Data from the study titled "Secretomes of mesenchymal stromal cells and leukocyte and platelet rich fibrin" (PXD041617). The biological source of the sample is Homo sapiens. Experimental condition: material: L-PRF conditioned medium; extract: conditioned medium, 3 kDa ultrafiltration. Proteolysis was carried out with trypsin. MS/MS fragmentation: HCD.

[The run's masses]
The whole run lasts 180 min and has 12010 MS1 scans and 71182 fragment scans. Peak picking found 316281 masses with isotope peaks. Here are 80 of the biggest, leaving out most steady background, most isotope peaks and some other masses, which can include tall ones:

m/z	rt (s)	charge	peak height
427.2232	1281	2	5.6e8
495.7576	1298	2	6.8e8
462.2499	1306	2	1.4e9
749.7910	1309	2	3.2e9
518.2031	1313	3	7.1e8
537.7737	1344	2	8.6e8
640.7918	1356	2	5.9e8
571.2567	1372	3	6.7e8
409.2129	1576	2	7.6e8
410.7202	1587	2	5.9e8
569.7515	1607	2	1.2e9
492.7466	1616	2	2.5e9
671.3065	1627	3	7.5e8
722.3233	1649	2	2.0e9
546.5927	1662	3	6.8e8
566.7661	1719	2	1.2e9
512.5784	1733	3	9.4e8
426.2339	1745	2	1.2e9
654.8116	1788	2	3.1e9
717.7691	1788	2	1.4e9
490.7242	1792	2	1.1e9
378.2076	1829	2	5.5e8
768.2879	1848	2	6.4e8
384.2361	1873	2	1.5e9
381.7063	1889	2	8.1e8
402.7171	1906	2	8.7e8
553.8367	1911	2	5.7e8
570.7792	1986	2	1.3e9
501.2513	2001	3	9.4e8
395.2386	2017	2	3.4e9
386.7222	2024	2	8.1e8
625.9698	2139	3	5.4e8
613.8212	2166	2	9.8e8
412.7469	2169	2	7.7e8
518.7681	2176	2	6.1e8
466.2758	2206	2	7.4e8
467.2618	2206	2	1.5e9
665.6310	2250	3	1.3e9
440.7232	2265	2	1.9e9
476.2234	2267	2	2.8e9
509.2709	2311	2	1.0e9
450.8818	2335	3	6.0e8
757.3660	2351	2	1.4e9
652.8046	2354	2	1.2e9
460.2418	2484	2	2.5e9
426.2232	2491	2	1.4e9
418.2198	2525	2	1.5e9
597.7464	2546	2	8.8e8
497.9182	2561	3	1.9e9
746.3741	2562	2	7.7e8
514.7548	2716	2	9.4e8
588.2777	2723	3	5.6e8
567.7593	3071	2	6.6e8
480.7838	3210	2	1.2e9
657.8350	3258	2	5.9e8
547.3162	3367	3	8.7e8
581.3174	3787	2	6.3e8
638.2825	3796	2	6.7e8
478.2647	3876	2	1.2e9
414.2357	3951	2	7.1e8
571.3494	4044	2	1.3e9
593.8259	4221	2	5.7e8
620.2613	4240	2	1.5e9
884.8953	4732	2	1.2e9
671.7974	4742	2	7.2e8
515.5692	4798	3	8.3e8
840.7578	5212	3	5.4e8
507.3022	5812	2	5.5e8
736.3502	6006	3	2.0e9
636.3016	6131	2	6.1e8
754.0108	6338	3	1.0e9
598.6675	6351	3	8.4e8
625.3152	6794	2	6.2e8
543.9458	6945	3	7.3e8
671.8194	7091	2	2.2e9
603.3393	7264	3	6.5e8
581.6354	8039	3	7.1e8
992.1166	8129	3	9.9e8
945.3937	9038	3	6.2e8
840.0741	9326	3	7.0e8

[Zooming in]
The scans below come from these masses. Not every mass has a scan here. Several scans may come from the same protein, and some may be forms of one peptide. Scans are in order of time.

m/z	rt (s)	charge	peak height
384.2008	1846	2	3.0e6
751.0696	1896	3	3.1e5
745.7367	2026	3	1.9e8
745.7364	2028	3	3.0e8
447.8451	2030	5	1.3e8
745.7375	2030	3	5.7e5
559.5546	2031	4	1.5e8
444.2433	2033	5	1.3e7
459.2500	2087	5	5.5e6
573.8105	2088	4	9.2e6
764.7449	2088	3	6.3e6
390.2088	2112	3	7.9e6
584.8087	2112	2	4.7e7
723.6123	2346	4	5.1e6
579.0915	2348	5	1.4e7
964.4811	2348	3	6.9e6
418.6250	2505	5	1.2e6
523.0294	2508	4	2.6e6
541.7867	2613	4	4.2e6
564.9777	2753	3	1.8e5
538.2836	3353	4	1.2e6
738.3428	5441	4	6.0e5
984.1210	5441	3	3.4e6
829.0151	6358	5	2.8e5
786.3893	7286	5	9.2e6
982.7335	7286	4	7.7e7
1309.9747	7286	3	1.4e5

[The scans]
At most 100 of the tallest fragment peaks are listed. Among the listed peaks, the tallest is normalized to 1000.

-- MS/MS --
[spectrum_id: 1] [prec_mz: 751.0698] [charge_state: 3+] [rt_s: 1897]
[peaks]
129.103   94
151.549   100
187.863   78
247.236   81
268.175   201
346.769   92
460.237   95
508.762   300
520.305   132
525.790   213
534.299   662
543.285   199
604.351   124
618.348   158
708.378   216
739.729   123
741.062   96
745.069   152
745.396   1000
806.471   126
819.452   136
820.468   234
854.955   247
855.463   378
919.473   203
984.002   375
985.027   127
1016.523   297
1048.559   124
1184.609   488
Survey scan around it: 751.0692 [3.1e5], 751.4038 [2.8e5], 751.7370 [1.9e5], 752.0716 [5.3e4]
ID: KREEAPSLRPAPP(+15.99)PISGGGYR
Est. probability: 0.15
Other contenders: KREEAPSLRPAPPP(+15.99)ISGGGYR, 0.15; other, 0.70
The site of the modification is ambiguous.
Protein: Fibrinogen beta chain (FGB, P02675), if the peptide is right
Fragment assignments, taking the likeliest candidate:
919.473 → y9
460.237 → y9++
1016.523 → y10
508.762 → y10++
1184.609 → y12
819.452 → y16++
854.955 → y17++
984.002 → y19++
543.285 → b4
534.299 → b9++
618.348 → b11++
268.175 → b2-NH3
525.790 → b9-NH3++
745.069 → precursor-H2O+++
745.396 → precursor-NH3+++
855.463 → y17++ 13C

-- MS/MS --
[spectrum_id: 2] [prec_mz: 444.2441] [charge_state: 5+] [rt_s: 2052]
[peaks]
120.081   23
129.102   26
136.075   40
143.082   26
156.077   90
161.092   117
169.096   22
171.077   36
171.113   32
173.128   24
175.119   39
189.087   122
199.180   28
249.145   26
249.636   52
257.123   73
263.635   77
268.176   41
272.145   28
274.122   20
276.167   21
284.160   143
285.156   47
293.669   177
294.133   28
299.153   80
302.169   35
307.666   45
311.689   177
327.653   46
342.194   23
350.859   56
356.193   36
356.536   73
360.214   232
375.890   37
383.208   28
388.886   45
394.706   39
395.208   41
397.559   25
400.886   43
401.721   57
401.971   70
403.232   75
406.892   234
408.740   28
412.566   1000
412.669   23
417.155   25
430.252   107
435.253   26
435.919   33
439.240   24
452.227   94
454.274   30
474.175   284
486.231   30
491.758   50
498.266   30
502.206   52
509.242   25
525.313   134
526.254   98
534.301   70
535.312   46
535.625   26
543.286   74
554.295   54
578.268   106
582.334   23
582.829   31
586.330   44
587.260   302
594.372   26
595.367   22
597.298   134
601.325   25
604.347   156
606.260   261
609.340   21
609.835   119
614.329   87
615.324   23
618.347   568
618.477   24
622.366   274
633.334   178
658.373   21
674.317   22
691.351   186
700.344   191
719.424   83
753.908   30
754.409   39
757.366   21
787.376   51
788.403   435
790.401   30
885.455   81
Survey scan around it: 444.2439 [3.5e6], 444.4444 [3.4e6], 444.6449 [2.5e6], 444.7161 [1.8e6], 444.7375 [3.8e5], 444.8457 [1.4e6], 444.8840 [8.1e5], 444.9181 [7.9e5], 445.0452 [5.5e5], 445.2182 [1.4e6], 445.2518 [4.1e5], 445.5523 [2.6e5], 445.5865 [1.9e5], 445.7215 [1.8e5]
ID: KREEAPSLRPAPPPIS(-18.01)GGGYR
Est. probability: 0.90
Other contenders: none
Protein: Fibrinogen beta chain (FGB, P02675)
Fragment assignments:
175.119 → y1
395.208 → y3
452.227 → y4
509.242 → y5
578.268 → y6
691.351 → y7
788.403 → y8
394.706 → y8++
885.455 → y9
491.758 → y10++
753.908 → y15++
543.286 → b4
272.145 → b4++
614.329 → b5
307.666 → b5++
356.193 → b6++
534.301 → b9++
356.536 → b9+++
582.829 → b10++
388.886 → b10+++
618.347 → b11++
412.566 → b11+++
674.317 → y7-NH3
268.176 → b2-NH3
263.635 → b4-NH3++
597.298 → b5-NH3
299.153 → b5-NH3++
609.340 → b11-H2O++
609.835 → b11-NH3++
586.330 → a5
169.096 → internal-AP
454.274 → internal-PSLR
486.231 → internal-REEA
622.366 → internal-PSLRPA
136.075 → imm. Y
754.409 → y15++ 13C

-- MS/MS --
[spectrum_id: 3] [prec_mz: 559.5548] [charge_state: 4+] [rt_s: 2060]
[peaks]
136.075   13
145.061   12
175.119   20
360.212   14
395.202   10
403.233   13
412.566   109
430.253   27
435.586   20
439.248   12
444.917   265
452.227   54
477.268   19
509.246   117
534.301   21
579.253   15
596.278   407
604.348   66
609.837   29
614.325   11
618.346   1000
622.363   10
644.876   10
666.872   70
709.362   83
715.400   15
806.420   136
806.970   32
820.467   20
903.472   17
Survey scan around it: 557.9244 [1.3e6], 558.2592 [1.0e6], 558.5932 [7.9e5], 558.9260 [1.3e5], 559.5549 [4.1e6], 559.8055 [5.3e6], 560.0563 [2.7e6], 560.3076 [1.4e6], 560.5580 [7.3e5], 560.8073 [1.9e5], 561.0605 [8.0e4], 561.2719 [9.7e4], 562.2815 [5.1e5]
Compared with scan 2, the neutral mass is about 18.01 Da heavier. Recurring here: that scan's b5, b9++, b11++, b11+++, y1, y3, y4 and y5. Shifted by that mass: scan 2's y6 to 596.278, y7 to 709.362, y8 to 806.420, y9 to 903.472.
ID: KREEAPSLRPAPPPISGGGYR
Est. probability: 0.99
Other contenders: none
Protein: Fibrinogen beta chain (FGB, P02675)
Fragment assignments:
175.119 → y1
395.202 → y3
452.227 → y4
509.246 → y5
596.278 → y6
709.362 → y7
806.420 → y8
903.472 → y9
614.325 → b5
534.301 → b9++
618.346 → b11++
412.566 → b11+++
666.872 → b12++
444.917 → b12+++
715.400 → b13++
477.268 → b13+++
820.467 → b15++
579.253 → y6-NH3
609.837 → b11-NH3++
145.061 → internal-SG
622.363 → internal-PSLRPA
136.075 → imm. Y

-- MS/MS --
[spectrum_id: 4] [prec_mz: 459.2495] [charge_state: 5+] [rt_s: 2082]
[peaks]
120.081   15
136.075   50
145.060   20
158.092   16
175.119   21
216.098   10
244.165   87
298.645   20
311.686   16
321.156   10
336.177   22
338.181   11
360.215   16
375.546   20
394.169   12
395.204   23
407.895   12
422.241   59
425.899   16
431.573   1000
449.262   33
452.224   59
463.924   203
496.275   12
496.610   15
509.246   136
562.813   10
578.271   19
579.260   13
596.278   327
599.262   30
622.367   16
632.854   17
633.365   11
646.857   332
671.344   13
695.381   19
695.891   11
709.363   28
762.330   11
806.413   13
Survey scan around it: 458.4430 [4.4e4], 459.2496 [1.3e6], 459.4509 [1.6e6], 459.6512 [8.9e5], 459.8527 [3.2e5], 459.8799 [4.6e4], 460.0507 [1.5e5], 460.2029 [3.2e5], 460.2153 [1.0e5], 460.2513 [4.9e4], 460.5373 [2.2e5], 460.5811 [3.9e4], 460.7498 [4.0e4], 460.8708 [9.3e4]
ID: (+57.02)-KREEAPSLRPAPPPISGGGYR
Est. probability: 0.40
Other contenders: KRE(+57.02)EAPSLRPAPPPISGGGYR, 0.15; KREE(+57.02)APSLRPAPPPISGGGYR, 0.15; other, 0.30
The site of the modification is ambiguous.
Protein: Fibrinogen beta chain (FGB, P02675), if the peptide is right
Fragment assignments, taking the likeliest candidate:
175.119 → y1
338.181 → y2
395.204 → y3
452.224 → y4
509.246 → y5
596.278 → y6
298.645 → y6++
709.363 → y7
806.413 → y8
671.344 → b5
336.177 → b5++
562.813 → b9++
375.546 → b9+++
407.895 → b10+++
646.857 → b11++
431.573 → b11+++
695.381 → b12++
463.924 → b12+++
496.275 → b13+++
158.092 → y1-NH3
321.156 → y2-NH3
578.271 → y6-H2O
145.060 → internal-SG
622.367 → internal-PSLRPA
136.075 → imm. Y
496.610 → b13+++ 13C

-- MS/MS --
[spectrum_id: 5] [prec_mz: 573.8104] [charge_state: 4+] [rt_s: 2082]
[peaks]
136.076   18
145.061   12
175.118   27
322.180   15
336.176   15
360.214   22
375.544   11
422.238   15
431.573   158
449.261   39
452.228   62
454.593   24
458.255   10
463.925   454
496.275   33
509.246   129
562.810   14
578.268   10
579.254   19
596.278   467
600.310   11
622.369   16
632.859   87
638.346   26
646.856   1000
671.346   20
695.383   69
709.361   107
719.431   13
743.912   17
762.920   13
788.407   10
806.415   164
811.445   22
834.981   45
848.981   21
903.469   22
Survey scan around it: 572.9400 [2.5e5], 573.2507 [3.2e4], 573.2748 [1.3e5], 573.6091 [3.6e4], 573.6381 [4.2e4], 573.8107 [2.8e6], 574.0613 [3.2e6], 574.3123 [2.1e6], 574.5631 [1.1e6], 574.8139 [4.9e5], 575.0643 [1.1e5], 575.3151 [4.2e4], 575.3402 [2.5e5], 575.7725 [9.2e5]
ID: (+57.02)-KREEAPSLRPAPPPISGGGYR
Est. probability: 0.35
Other contenders: KRE(+57.02)EAPSLRPAPPPISGGGYR, 0.15; KREE(+57.02)APSLRPAPPPISGGGYR, 0.15; K(+57.02)REEAPSLRPAPPPISGGGYR, 0.05; other, 0.30
The site of the modification is ambiguous.
Protein: Fibrinogen beta chain (FGB, P02675), if the peptide is right
Fragment assignments, taking the likeliest candidate:
175.118 → y1
452.228 → y4
509.246 → y5
596.278 → y6
709.361 → y7
806.415 → y8
903.469 → y9
762.920 → y15++
811.445 → y16++
600.310 → b4
671.346 → b5
336.176 → b5++
562.810 → b9++
375.544 → b9+++
646.856 → b11++
431.573 → b11+++
695.383 → b12++
463.925 → b12+++
743.912 → b13++
496.275 → b13+++
848.981 → b15++
578.268 → y6-H2O
579.254 → y6-NH3
788.407 → y8-H2O
638.346 → b11-NH3++
145.061 → internal-SG
622.369 → internal-PSLRPA
136.076 → imm. Y

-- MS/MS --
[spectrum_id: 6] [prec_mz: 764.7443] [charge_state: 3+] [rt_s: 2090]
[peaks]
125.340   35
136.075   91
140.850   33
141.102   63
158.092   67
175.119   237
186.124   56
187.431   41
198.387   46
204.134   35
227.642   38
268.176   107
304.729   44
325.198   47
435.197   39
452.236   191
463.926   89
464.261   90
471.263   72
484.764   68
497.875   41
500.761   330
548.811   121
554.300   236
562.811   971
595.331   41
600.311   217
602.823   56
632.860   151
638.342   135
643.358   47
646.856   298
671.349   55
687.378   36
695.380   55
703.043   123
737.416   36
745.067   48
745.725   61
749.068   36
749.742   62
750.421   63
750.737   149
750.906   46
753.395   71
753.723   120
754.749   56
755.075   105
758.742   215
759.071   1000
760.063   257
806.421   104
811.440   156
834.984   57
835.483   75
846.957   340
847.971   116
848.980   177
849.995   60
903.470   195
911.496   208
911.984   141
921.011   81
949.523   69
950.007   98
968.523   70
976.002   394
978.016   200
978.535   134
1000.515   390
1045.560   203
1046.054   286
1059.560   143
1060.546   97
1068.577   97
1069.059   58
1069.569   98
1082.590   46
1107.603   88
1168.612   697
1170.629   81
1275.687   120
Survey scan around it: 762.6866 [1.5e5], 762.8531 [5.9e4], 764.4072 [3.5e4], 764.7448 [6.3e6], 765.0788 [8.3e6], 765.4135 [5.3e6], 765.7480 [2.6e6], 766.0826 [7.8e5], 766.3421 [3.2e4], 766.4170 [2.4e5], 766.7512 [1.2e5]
Relative to scan 3, this peptide measures about 57.02 Da heavier. The peaks in common include scan 3's y1, y8 and y9. Moved by the same mass, divided by the ion's charge: that scan's b5 to 671.349, b9++ to 562.811, b11++ to 646.856, b12++ to 695.380, b15++ to 848.980.
ID: (+57.02)-KREEAPSLRPAPPPISGGGYR
Est. probability: 0.80
Other contenders: K(+57.02)REEAPSLRPAPPPISGGGYR, 0.10
The site of the modification is ambiguous.
Protein: Fibrinogen beta chain (FGB, P02675)
Fragment assignments, taking the likeliest candidate:
175.119 → y1
806.421 → y8
903.470 → y9
452.236 → y9++
1000.515 → y10
500.761 → y10++
1168.612 → y12
811.440 → y16++
846.957 → y17++
911.496 → y18++
976.002 → y19++
703.043 → y20+++
186.124 → b1
471.263 → b3
600.311 → b4
671.349 → b5
968.523 → b8
484.764 → b8++
562.811 → b9++
646.856 → b11++
695.380 → b12++
848.980 → b15++
921.011 → b17++
949.523 → b18++
978.016 → b19++
1059.560 → b20++
158.092 → y1-NH3
435.197 → y4-NH3
1045.560 → y20-NH3++
325.198 → b2-NH3
1107.603 → b9-NH3
554.300 → b9-NH3++
602.823 → b10-NH3++
1275.687 → b11-NH3
638.342 → b11-NH3++
911.984 → b17-H2O++
758.742 → precursor-H2O+++
759.071 → precursor-NH3+++
136.075 → imm. Y
1046.054 → y20-NH3++ 13C

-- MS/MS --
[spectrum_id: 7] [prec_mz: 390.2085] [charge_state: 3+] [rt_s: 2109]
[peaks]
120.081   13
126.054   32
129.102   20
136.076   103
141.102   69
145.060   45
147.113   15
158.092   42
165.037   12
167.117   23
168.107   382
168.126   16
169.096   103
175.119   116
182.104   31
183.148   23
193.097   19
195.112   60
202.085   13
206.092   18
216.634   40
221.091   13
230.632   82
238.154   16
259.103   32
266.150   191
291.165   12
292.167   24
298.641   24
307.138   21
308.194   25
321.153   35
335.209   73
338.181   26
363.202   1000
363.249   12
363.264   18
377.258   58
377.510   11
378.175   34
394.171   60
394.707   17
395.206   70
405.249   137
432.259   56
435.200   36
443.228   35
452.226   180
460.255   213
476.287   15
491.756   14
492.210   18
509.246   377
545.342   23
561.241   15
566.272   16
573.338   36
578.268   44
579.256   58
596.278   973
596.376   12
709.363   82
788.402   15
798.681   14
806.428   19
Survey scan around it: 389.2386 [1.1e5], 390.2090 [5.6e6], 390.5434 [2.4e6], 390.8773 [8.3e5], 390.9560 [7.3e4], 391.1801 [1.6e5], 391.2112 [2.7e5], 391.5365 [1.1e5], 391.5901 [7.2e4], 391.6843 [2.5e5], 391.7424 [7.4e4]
Compared with scan 3, this peptide measures about 1066.59 Da lighter. The peaks in common include scan 3's y1, y3, y4, y5, y6 and y7.
ID: PAPPPISGGGYR
Est. probability: 0.99
Other contenders: none
Protein: Fibrinogen beta chain (FGB, P02675)
Fragment assignments:
175.119 → y1
338.181 → y2
395.206 → y3
452.226 → y4
509.246 → y5
596.278 → y6
298.641 → y6++
709.363 → y7
169.096 → b2
266.150 → b3
363.202 → b4
460.255 → b5
573.338 → b6
158.092 → y1-NH3
321.153 → y2-NH3
378.175 → y3-NH3
435.200 → y4-NH3
578.268 → y6-H2O
579.256 → y6-NH3
788.402 → y8-H2O
394.707 → y8-H2O++
443.228 → y9-H2O++
491.756 → y10-H2O++
141.102 → a2
238.154 → a3
335.209 → a4
432.259 → a5
545.342 → a6
145.060 → internal-SG
167.117 → internal-PP-CO
193.097 → internal-GY-CO
195.112 → internal-PP
221.091 → internal-GY
259.103 → internal-SGGG
292.167 → internal-PPP
308.194 → internal-PPI
405.249 → internal-PPPI
136.076 → imm. Y

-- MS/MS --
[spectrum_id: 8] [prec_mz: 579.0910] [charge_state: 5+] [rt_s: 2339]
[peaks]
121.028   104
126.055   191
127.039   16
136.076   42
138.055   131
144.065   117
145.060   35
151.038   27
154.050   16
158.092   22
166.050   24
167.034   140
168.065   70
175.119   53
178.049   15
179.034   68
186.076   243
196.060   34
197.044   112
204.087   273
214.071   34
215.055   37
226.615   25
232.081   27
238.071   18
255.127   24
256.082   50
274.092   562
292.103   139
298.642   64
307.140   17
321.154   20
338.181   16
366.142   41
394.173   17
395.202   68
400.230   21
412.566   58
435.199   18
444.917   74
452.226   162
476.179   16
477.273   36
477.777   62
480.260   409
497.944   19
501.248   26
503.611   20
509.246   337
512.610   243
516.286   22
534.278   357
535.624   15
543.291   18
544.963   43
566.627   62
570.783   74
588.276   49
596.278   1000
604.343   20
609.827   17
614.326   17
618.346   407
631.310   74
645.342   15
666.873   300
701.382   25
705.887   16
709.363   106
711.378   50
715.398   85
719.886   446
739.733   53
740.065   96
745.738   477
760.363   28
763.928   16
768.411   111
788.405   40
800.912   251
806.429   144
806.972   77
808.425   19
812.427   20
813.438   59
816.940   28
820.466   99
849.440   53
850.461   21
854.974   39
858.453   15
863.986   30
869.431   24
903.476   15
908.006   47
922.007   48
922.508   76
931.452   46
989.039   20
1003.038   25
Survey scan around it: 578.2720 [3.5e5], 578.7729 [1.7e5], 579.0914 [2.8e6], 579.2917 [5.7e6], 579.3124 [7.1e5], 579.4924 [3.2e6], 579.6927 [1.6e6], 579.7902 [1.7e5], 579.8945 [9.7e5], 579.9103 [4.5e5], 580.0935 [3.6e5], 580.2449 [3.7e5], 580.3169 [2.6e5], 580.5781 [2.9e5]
ID: KREEAPSLRPAPPPISGGGYR, carrying O-linked sugar of composition HexNAc1Hex1NeuAc1 (+656.228 Da) at an undetermined site
Est. probability: 0.90
Other contenders: none
Protein: Fibrinogen beta chain (FGB, P02675)
Fragment assignments:
175.119 → y1
338.181 → y2
395.202 → y3
452.226 → y4
226.615 → y4++
509.246 → y5
255.127 → y5++
596.278 → y6
298.642 → y6++
709.363 → y7
903.476 → y9
543.291 → b4
614.326 → b5
711.378 → b6
618.346 → b11++
412.566 → b11+++
666.873 → b12++
444.917 → b12+++
715.398 → b13++
477.273 → b13+++
763.928 → b14++
820.466 → b15++
863.986 → b16++
158.092 → y1-NH3
321.154 → y2-NH3
435.199 → y4-NH3
788.405 → y8-H2O
609.827 → b11-NH3++
854.974 → b16-H2O++
138.055 → ox HexNAc fragment
144.065 → ox HexNAc fragment
168.065 → ox HexNAc-2H2O
186.076 → ox HexNAc-H2O
204.087 → ox HexNAc
274.092 → ox NeuAc-H2O
292.103 → ox NeuAc
366.142 → ox HexHexNAc
745.738 → Y0+++
813.438 → Y1+++
145.060 → internal-SG
136.076 → imm. Y

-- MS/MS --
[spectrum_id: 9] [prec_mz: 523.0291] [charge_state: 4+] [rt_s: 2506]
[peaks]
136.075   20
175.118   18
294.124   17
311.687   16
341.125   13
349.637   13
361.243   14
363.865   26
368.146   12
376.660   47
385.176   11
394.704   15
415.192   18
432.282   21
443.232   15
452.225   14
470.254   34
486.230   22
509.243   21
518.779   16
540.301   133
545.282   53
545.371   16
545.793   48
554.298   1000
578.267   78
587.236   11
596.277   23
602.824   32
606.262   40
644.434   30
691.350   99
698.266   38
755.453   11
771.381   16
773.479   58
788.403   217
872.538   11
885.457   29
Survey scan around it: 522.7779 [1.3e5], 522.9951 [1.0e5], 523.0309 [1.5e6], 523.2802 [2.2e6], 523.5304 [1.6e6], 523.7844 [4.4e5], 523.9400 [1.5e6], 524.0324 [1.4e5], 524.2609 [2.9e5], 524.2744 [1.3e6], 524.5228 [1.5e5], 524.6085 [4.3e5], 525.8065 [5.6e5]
Relative to scan 2, the neutral mass is about 128.10 Da lighter. Recurring here: that scan's y1, y4, y5, y6, y7, y8, y8++ and y9. Moved by the same mass, divided by the ion's charge: that scan's b4 to 415.192 (b3 here), b5 to 486.230 (b4 here), b9++ to 470.254 (b8++ here), b10++ to 518.779 (b9++ here), b11++ to 554.298 (b10++ here).
ID: REEAPSLRPAPPPIS(-18.01)GGGYR
Est. probability: 0.85
Other contenders: other, 0.15
Protein: Fibrinogen beta chain (FGB, P02675)
Fragment assignments:
175.118 → y1
452.225 → y4
509.243 → y5
578.267 → y6
691.350 → y7
788.403 → y8
394.704 → y8++
885.457 → y9
443.232 → y9++
415.192 → b3
486.230 → b4
470.254 → b8++
518.779 → b9++
554.298 → b10++
602.824 → b11++
771.381 → y8-NH3
136.075 → imm. Y

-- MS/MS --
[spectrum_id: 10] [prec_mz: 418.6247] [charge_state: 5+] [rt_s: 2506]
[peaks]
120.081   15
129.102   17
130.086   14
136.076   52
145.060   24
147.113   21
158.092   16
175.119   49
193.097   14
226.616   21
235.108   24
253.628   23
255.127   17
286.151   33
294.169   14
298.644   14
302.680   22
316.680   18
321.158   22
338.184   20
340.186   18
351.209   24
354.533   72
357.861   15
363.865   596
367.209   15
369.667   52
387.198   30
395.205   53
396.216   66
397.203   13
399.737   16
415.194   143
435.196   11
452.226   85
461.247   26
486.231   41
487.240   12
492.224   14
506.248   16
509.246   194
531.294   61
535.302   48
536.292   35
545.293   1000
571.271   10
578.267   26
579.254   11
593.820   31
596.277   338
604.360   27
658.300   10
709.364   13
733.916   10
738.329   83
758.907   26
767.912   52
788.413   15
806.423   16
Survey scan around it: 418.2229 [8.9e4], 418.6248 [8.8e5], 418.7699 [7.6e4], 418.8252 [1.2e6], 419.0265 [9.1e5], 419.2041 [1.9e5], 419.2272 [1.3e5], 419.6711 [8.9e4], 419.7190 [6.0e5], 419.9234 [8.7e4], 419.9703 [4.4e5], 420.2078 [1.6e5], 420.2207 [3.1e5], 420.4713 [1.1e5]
Same neutral mass as scan 9, at another charge and at about the same time. A modification may sit on another residue here, which would move the fragments between the two sites. Shared peaks include scan 9's b3, b4, y1, y4 and y5.
ID: REEAPS(-18.01)LRPAPPPISGGGYR
Est. probability: 0.85
Other contenders: other, 0.15
Protein: Fibrinogen beta chain (FGB, P02675)
Fragment assignments:
175.119 → y1
338.184 → y2
395.205 → y3
452.226 → y4
226.616 → y4++
509.246 → y5
255.127 → y5++
596.277 → y6
298.644 → y6++
709.364 → y7
806.423 → y8
535.302 → y16+++
286.151 → b2
415.194 → b3
486.231 → b4
461.247 → b8++
340.186 → b9+++
545.293 → b10++
363.865 → b10+++
593.820 → b11++
396.216 → b11+++
158.092 → y1-NH3
321.158 → y2-NH3
435.196 → y4-NH3
492.224 → y5-NH3
578.267 → y6-H2O
579.254 → y6-NH3
788.413 → y8-H2O
235.108 → b4-NH3++
387.198 → a3
145.060 → internal-SG
604.360 → internal-PS(-18.01)LRPA
136.076 → imm. Y

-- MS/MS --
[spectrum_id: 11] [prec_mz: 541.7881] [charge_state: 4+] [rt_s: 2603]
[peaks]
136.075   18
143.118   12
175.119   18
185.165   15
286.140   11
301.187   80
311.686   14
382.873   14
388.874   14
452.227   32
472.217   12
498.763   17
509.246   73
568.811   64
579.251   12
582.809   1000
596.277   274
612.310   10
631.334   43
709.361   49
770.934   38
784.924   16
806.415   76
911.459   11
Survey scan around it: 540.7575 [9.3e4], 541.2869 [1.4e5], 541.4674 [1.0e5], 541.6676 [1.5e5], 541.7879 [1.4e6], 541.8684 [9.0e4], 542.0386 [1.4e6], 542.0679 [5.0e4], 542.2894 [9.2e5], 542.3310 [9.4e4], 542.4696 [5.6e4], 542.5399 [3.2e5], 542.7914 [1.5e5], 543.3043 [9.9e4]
ID: (+57.02)-REEAPSLRPAPPPISGGGYR
Est. probability: 0.45
Other contenders: RE(+57.02)EAPSLRPAPPPISGGGYR, 0.15; REE(+57.02)APSLRPAPPPISGGGYR, 0.10; other, 0.30
The site of the modification is ambiguous.
Protein: Fibrinogen beta chain (FGB, P02675), if the peptide is right
Fragment assignments, taking the likeliest candidate:
175.119 → y1
452.227 → y4
509.246 → y5
596.277 → y6
709.361 → y7
806.415 → y8
472.217 → b3
498.763 → b8++
582.809 → b10++
388.874 → b10+++
631.334 → b11++
784.924 → b14++
579.251 → y6-NH3
136.075 → imm. Y

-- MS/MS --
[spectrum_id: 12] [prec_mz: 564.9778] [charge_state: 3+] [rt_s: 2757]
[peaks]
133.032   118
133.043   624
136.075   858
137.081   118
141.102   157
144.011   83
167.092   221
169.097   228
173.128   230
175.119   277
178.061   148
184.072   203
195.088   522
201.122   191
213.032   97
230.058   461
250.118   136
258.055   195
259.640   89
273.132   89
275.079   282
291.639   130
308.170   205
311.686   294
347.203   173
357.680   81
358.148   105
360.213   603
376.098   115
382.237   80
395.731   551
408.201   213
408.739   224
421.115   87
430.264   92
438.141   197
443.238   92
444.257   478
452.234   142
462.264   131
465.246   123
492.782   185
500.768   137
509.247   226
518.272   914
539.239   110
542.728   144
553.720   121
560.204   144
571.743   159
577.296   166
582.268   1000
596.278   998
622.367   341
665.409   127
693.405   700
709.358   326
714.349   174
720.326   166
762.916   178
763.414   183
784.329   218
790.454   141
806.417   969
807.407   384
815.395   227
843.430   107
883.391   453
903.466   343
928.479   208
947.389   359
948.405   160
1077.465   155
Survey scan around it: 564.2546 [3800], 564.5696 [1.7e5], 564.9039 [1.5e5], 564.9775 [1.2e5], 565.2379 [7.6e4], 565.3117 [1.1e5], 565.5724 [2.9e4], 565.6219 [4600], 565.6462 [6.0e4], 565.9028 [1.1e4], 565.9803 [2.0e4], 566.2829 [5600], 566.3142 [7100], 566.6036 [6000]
Compared with scan 7, this peptide measures about 524.31 Da heavier. Shared peaks include scan 7's y1, y5, y6 and y7. Shifted by that mass: that scan's b2 to 693.405 (b7 here), b3 to 790.454 (b8 here).
ID: APSLRPAPPPISGGGYR
Est. probability: 0.99
Other contenders: none
Protein: Fibrinogen beta chain (FGB, P02675)
Fragment assignments:
175.119 → y1
509.247 → y5
596.278 → y6
709.358 → y7
806.417 → y8
903.466 → y9
500.768 → y10++
762.916 → y15++
169.097 → b2
622.367 → b6
311.686 → b6++
693.405 → b7
347.203 → b7++
790.454 → b8
395.731 → b8++
444.257 → b9++
492.782 → b10++
443.238 → y9-H2O++
141.102 → a2
665.409 → a7
136.075 → imm. Y
137.081 → imm. Y 13C
763.414 → y15++ 13C

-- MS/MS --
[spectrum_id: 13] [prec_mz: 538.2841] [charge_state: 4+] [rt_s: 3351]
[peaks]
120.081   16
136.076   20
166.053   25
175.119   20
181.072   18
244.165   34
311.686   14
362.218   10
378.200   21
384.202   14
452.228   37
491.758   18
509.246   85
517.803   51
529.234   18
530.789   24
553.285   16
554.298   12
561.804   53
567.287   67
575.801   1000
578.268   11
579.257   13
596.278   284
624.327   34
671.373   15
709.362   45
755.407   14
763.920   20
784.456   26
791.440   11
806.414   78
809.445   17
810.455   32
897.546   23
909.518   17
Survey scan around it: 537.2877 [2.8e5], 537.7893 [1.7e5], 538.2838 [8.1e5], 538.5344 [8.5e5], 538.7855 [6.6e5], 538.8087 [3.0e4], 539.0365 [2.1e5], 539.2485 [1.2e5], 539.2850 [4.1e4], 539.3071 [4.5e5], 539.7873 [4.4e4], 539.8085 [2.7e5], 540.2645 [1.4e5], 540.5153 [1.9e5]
Relative to scan 9, the neutral mass is about 61.02 Da heavier. The peaks in common include that scan's y1, y4 and y5.
ID: (+43.01)-REEAPSLRPAPPPISGGGYR
Est. probability: 0.75
Other contenders: other, 0.25
Protein: Fibrinogen beta chain (FGB, P02675), if the peptide is right
Fragment assignments:
175.119 → y1
452.228 → y4
509.246 → y5
596.278 → y6
709.362 → y7
806.414 → y8
529.234 → b4
491.758 → b8++
575.801 → b10++
384.202 → b10+++
624.327 → b11++
578.268 → y6-H2O
579.257 → y6-NH3
567.287 → b10-NH3++
136.076 → imm. Y

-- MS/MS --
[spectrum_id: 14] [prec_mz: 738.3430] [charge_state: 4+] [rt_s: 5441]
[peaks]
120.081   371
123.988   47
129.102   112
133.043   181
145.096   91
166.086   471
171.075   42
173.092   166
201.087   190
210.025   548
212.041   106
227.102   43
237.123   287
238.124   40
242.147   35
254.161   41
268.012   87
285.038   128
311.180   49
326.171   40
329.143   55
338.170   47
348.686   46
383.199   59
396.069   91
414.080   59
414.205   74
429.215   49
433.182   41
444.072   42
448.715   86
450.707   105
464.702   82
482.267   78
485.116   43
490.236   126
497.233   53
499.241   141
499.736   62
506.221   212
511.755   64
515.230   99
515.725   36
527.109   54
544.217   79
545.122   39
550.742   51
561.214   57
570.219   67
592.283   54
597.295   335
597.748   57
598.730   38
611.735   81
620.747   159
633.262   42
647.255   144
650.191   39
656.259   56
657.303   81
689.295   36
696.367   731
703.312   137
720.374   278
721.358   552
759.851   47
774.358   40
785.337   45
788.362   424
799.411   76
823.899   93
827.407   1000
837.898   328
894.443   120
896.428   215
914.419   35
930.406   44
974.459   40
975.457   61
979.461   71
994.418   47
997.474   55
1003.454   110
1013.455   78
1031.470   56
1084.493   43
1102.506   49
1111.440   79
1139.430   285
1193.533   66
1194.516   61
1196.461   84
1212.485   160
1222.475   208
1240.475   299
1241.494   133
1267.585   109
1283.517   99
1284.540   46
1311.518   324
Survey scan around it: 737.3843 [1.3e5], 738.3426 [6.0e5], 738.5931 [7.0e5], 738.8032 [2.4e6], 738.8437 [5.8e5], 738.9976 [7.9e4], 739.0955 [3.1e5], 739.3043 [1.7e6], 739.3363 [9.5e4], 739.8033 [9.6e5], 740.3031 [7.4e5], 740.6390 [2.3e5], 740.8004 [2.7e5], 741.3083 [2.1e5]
ID: KAPDAGGC(+57.02)LHADPDLGVLC(+57.02)PTGC(+57.02)QLQEA
Est. probability: 0.90
Other contenders: none
Protein: Fibrinogen beta chain (FGB, P02675)
Fragment assignments:
1003.454 → y9
597.295 → b7
1193.533 → b12
703.312 → b14++
759.851 → b15++
788.362 → b16++
837.898 → b17++
894.443 → b18++
974.459 → b19++
201.087 → y2-H2O
329.143 → y3-H2O
133.043 → imm. C(cam)

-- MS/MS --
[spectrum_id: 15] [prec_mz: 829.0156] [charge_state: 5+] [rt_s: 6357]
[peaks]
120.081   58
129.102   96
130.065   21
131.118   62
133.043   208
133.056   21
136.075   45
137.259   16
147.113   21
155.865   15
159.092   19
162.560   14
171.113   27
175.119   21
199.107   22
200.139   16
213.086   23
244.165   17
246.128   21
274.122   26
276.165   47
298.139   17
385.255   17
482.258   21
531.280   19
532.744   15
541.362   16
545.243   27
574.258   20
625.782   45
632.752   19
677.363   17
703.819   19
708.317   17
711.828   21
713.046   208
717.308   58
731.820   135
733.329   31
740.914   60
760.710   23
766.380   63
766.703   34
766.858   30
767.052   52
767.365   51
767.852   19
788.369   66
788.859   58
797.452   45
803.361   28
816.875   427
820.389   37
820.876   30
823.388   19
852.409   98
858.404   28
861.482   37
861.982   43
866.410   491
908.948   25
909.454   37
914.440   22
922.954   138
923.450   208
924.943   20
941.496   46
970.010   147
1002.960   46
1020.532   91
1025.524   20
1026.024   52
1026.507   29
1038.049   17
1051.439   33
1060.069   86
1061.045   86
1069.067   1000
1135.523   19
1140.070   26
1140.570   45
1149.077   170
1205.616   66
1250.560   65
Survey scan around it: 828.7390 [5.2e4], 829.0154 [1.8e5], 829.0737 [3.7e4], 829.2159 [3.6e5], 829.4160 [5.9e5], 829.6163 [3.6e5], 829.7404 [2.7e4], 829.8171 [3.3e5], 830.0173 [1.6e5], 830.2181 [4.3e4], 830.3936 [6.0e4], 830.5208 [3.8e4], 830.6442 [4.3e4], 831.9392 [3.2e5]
ID: KAPDAGGC(+57.02)LH(+57.02)ADPDLGVLC(+57.02)PTGC(+57.02)QLQEALLQQERPIR
Est. probability: 0.70
Other contenders: other, 0.30
Protein: Fibrinogen beta chain (FGB, P02675), if the peptide is right
Fragment assignments:
175.119 → y1
385.255 → y3
541.362 → y4
740.914 → y12++
797.452 → y13++
861.482 → y14++
941.496 → y15++
970.010 → y16++
1020.532 → y17++
1069.067 → y18++
713.046 → y18+++
1149.077 → y19++
766.380 → y19+++
1205.616 → y20++
1026.507 → y27+++
200.139 → b2
532.744 → b10++
1135.523 → b11
1250.560 → b12
625.782 → b12++
731.820 → b14++
788.369 → b15++
816.875 → b16++
866.410 → b17++
922.954 → b18++
1002.960 → b19++
1060.069 → y18-H2O++
1140.070 → y19-H2O++
1140.570 → y19-NH3++
852.409 → b9-H2O
914.440 → b18-NH3++
171.113 → internal-LG
199.107 → internal-PT
213.086 → internal-PD
246.128 → internal-C(+57.02)L-CO
274.122 → internal-C(+57.02)L
482.258 → internal-PDLGV
133.043 → imm. C(cam)
861.982 → y14++ 13C
923.450 → b18++ 13C

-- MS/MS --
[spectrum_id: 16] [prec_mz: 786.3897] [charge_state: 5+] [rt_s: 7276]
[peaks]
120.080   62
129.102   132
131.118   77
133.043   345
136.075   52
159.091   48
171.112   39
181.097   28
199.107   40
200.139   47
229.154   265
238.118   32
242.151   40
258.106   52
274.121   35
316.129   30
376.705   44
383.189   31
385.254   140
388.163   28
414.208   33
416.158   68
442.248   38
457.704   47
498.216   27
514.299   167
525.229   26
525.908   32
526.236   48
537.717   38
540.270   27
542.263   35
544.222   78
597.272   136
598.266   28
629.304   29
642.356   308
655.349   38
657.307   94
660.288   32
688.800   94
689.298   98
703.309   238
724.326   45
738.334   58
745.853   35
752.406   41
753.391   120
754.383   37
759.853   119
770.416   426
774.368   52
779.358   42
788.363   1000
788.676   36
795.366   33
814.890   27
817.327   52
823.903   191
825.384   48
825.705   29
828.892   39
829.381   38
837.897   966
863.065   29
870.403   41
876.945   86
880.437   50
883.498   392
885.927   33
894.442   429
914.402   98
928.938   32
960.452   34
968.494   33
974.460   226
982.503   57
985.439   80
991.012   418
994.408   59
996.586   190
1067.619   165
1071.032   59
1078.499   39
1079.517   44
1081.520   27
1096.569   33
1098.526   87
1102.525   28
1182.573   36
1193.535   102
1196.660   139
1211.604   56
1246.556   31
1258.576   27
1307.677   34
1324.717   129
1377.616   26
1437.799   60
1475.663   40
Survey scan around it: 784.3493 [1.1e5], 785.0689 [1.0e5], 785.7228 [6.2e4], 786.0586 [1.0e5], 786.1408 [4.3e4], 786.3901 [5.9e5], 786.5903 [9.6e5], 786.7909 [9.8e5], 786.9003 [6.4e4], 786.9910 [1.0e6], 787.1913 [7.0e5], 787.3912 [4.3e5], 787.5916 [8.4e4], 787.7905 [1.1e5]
Relative to scan 14, this peptide measures about 977.57 Da heavier. Shared peaks include scan 14's b12, b14++, b15++, b16++, b17++, b18++ and b19++.
ID: KAPDAGGC(+57.02)LHADPDLGVLC(+57.02)PTGC(+57.02)QLQEALLQQERPI
Est. probability: 0.99
Other contenders: none
Protein: Fibrinogen beta chain (FGB, P02675)
Fragment assignments:
229.154 → y2
385.254 → y3
514.299 → y4
642.356 → y5
770.416 → y6
883.498 → y7
442.248 → y7++
996.586 → y8
1067.619 → y9
1196.660 → y10
1324.717 → y11
1437.799 → y12
991.012 → y17++
1071.032 → y18++
200.139 → b2
540.270 → b6
870.403 → b9
1078.499 → b11
1193.535 → b12
597.272 → b12++
703.309 → b14++
759.853 → b15++
788.363 → b16++
525.908 → b16+++
837.897 → b17++
894.442 → b18++
974.460 → b19++
752.406 → y6-H2O
753.391 → y6-NH3
376.705 → y6-H2O++
1307.677 → y11-NH3
982.503 → y17-NH3++
779.358 → b16-H2O++
828.892 → b17-H2O++
829.381 → b17-NH3++
885.927 → b18-NH3++
171.112 → internal-LG
181.097 → internal-PT-H2O
199.107 → internal-PT
242.151 → internal-QL
258.106 → internal-QE
274.121 → internal-C(+57.02)L
383.189 → internal-PDLG
388.163 → internal-GGC(+57.02)L
414.208 → internal-QER
416.158 → internal-C(+57.02)PTG
542.263 → internal-QQER
133.043 → imm. C(cam)

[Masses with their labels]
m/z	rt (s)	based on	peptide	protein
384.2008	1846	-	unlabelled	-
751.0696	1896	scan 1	KREEAPSLRPAPP(+15.99)PISGGGYR (only a guess)	FGB, if the peptide is right
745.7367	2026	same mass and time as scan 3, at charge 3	KREEAPSLRPAPPPISGGGYR	FGB
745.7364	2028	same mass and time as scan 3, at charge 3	KREEAPSLRPAPPPISGGGYR	FGB
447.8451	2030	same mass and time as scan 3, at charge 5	KREEAPSLRPAPPPISGGGYR	FGB
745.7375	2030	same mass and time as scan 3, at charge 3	KREEAPSLRPAPPPISGGGYR	FGB
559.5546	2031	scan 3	KREEAPSLRPAPPPISGGGYR	FGB
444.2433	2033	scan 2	KREEAPSLRPAPPPIS(-18.01)GGGYR	FGB
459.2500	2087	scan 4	(+57.02)-KREEAPSLRPAPPPISGGGYR (only a guess)	FGB, if the peptide is right
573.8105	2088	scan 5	(+57.02)-KREEAPSLRPAPPPISGGGYR (only a guess)	FGB, if the peptide is right
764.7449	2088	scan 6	(+57.02)-KREEAPSLRPAPPPISGGGYR (site uncertain)	FGB
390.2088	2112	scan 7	PAPPPISGGGYR	FGB
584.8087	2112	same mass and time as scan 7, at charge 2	PAPPPISGGGYR	FGB
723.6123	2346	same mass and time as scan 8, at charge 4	KREEAPSLRPAPPPISGGGYR plus O-linked sugar of composition HexNAc1Hex1NeuAc1 (+656.228 Da), site not determined	FGB
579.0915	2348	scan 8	KREEAPSLRPAPPPISGGGYR and O-linked sugar of composition HexNAc1Hex1NeuAc1 (+656.228 Da), position not fixed by the fragments	FGB
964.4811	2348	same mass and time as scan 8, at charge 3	KREEAPSLRPAPPPISGGGYR and O-linked sugar of composition HexNAc1Hex1NeuAc1 (+656.228 Da), position not fixed by the fragments	FGB
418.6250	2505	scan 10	REEAPS(-18.01)LRPAPPPISGGGYR	FGB
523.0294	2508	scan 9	REEAPSLRPAPPPIS(-18.01)GGGYR	FGB
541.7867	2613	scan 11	(+57.02)-REEAPSLRPAPPPISGGGYR (only a guess)	FGB, if the peptide is right
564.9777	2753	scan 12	APSLRPAPPPISGGGYR	FGB
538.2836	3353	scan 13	(+43.01)-REEAPSLRPAPPPISGGGYR (uncertain)	FGB, if the peptide is right
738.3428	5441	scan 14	KAPDAGGC(+57.02)LHADPDLGVLC(+57.02)PTGC(+57.02)QLQEA	FGB
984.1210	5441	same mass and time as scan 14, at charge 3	KAPDAGGC(+57.02)LHADPDLGVLC(+57.02)PTGC(+57.02)QLQEA	FGB
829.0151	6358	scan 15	KAPDAGGC(+57.02)LH(+57.02)ADPDLGVLC(+57.02)PTGC(+57.02)QLQEALLQQERPIR (uncertain)	FGB, if the peptide is right
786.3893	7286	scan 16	KAPDAGGC(+57.02)LHADPDLGVLC(+57.02)PTGC(+57.02)QLQEALLQQERPI	FGB
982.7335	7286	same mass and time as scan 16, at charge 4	KAPDAGGC(+57.02)LHADPDLGVLC(+57.02)PTGC(+57.02)QLQEALLQQERPI	FGB
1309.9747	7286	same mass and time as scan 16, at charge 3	KAPDAGGC(+57.02)LHADPDLGVLC(+57.02)PTGC(+57.02)QLQEALLQQERPI	FGB

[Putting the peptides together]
- Scans 2, 3, 6, 7, 8, 9, 10, 12, 14 and 16: 6 peptides of Fibrinogen beta chain (FGB, P02675). These scans cover residues 52-72 and 88-123 of its 491 residues. Scans 1, 4, 5, 11, 13 and 15 may belong here too.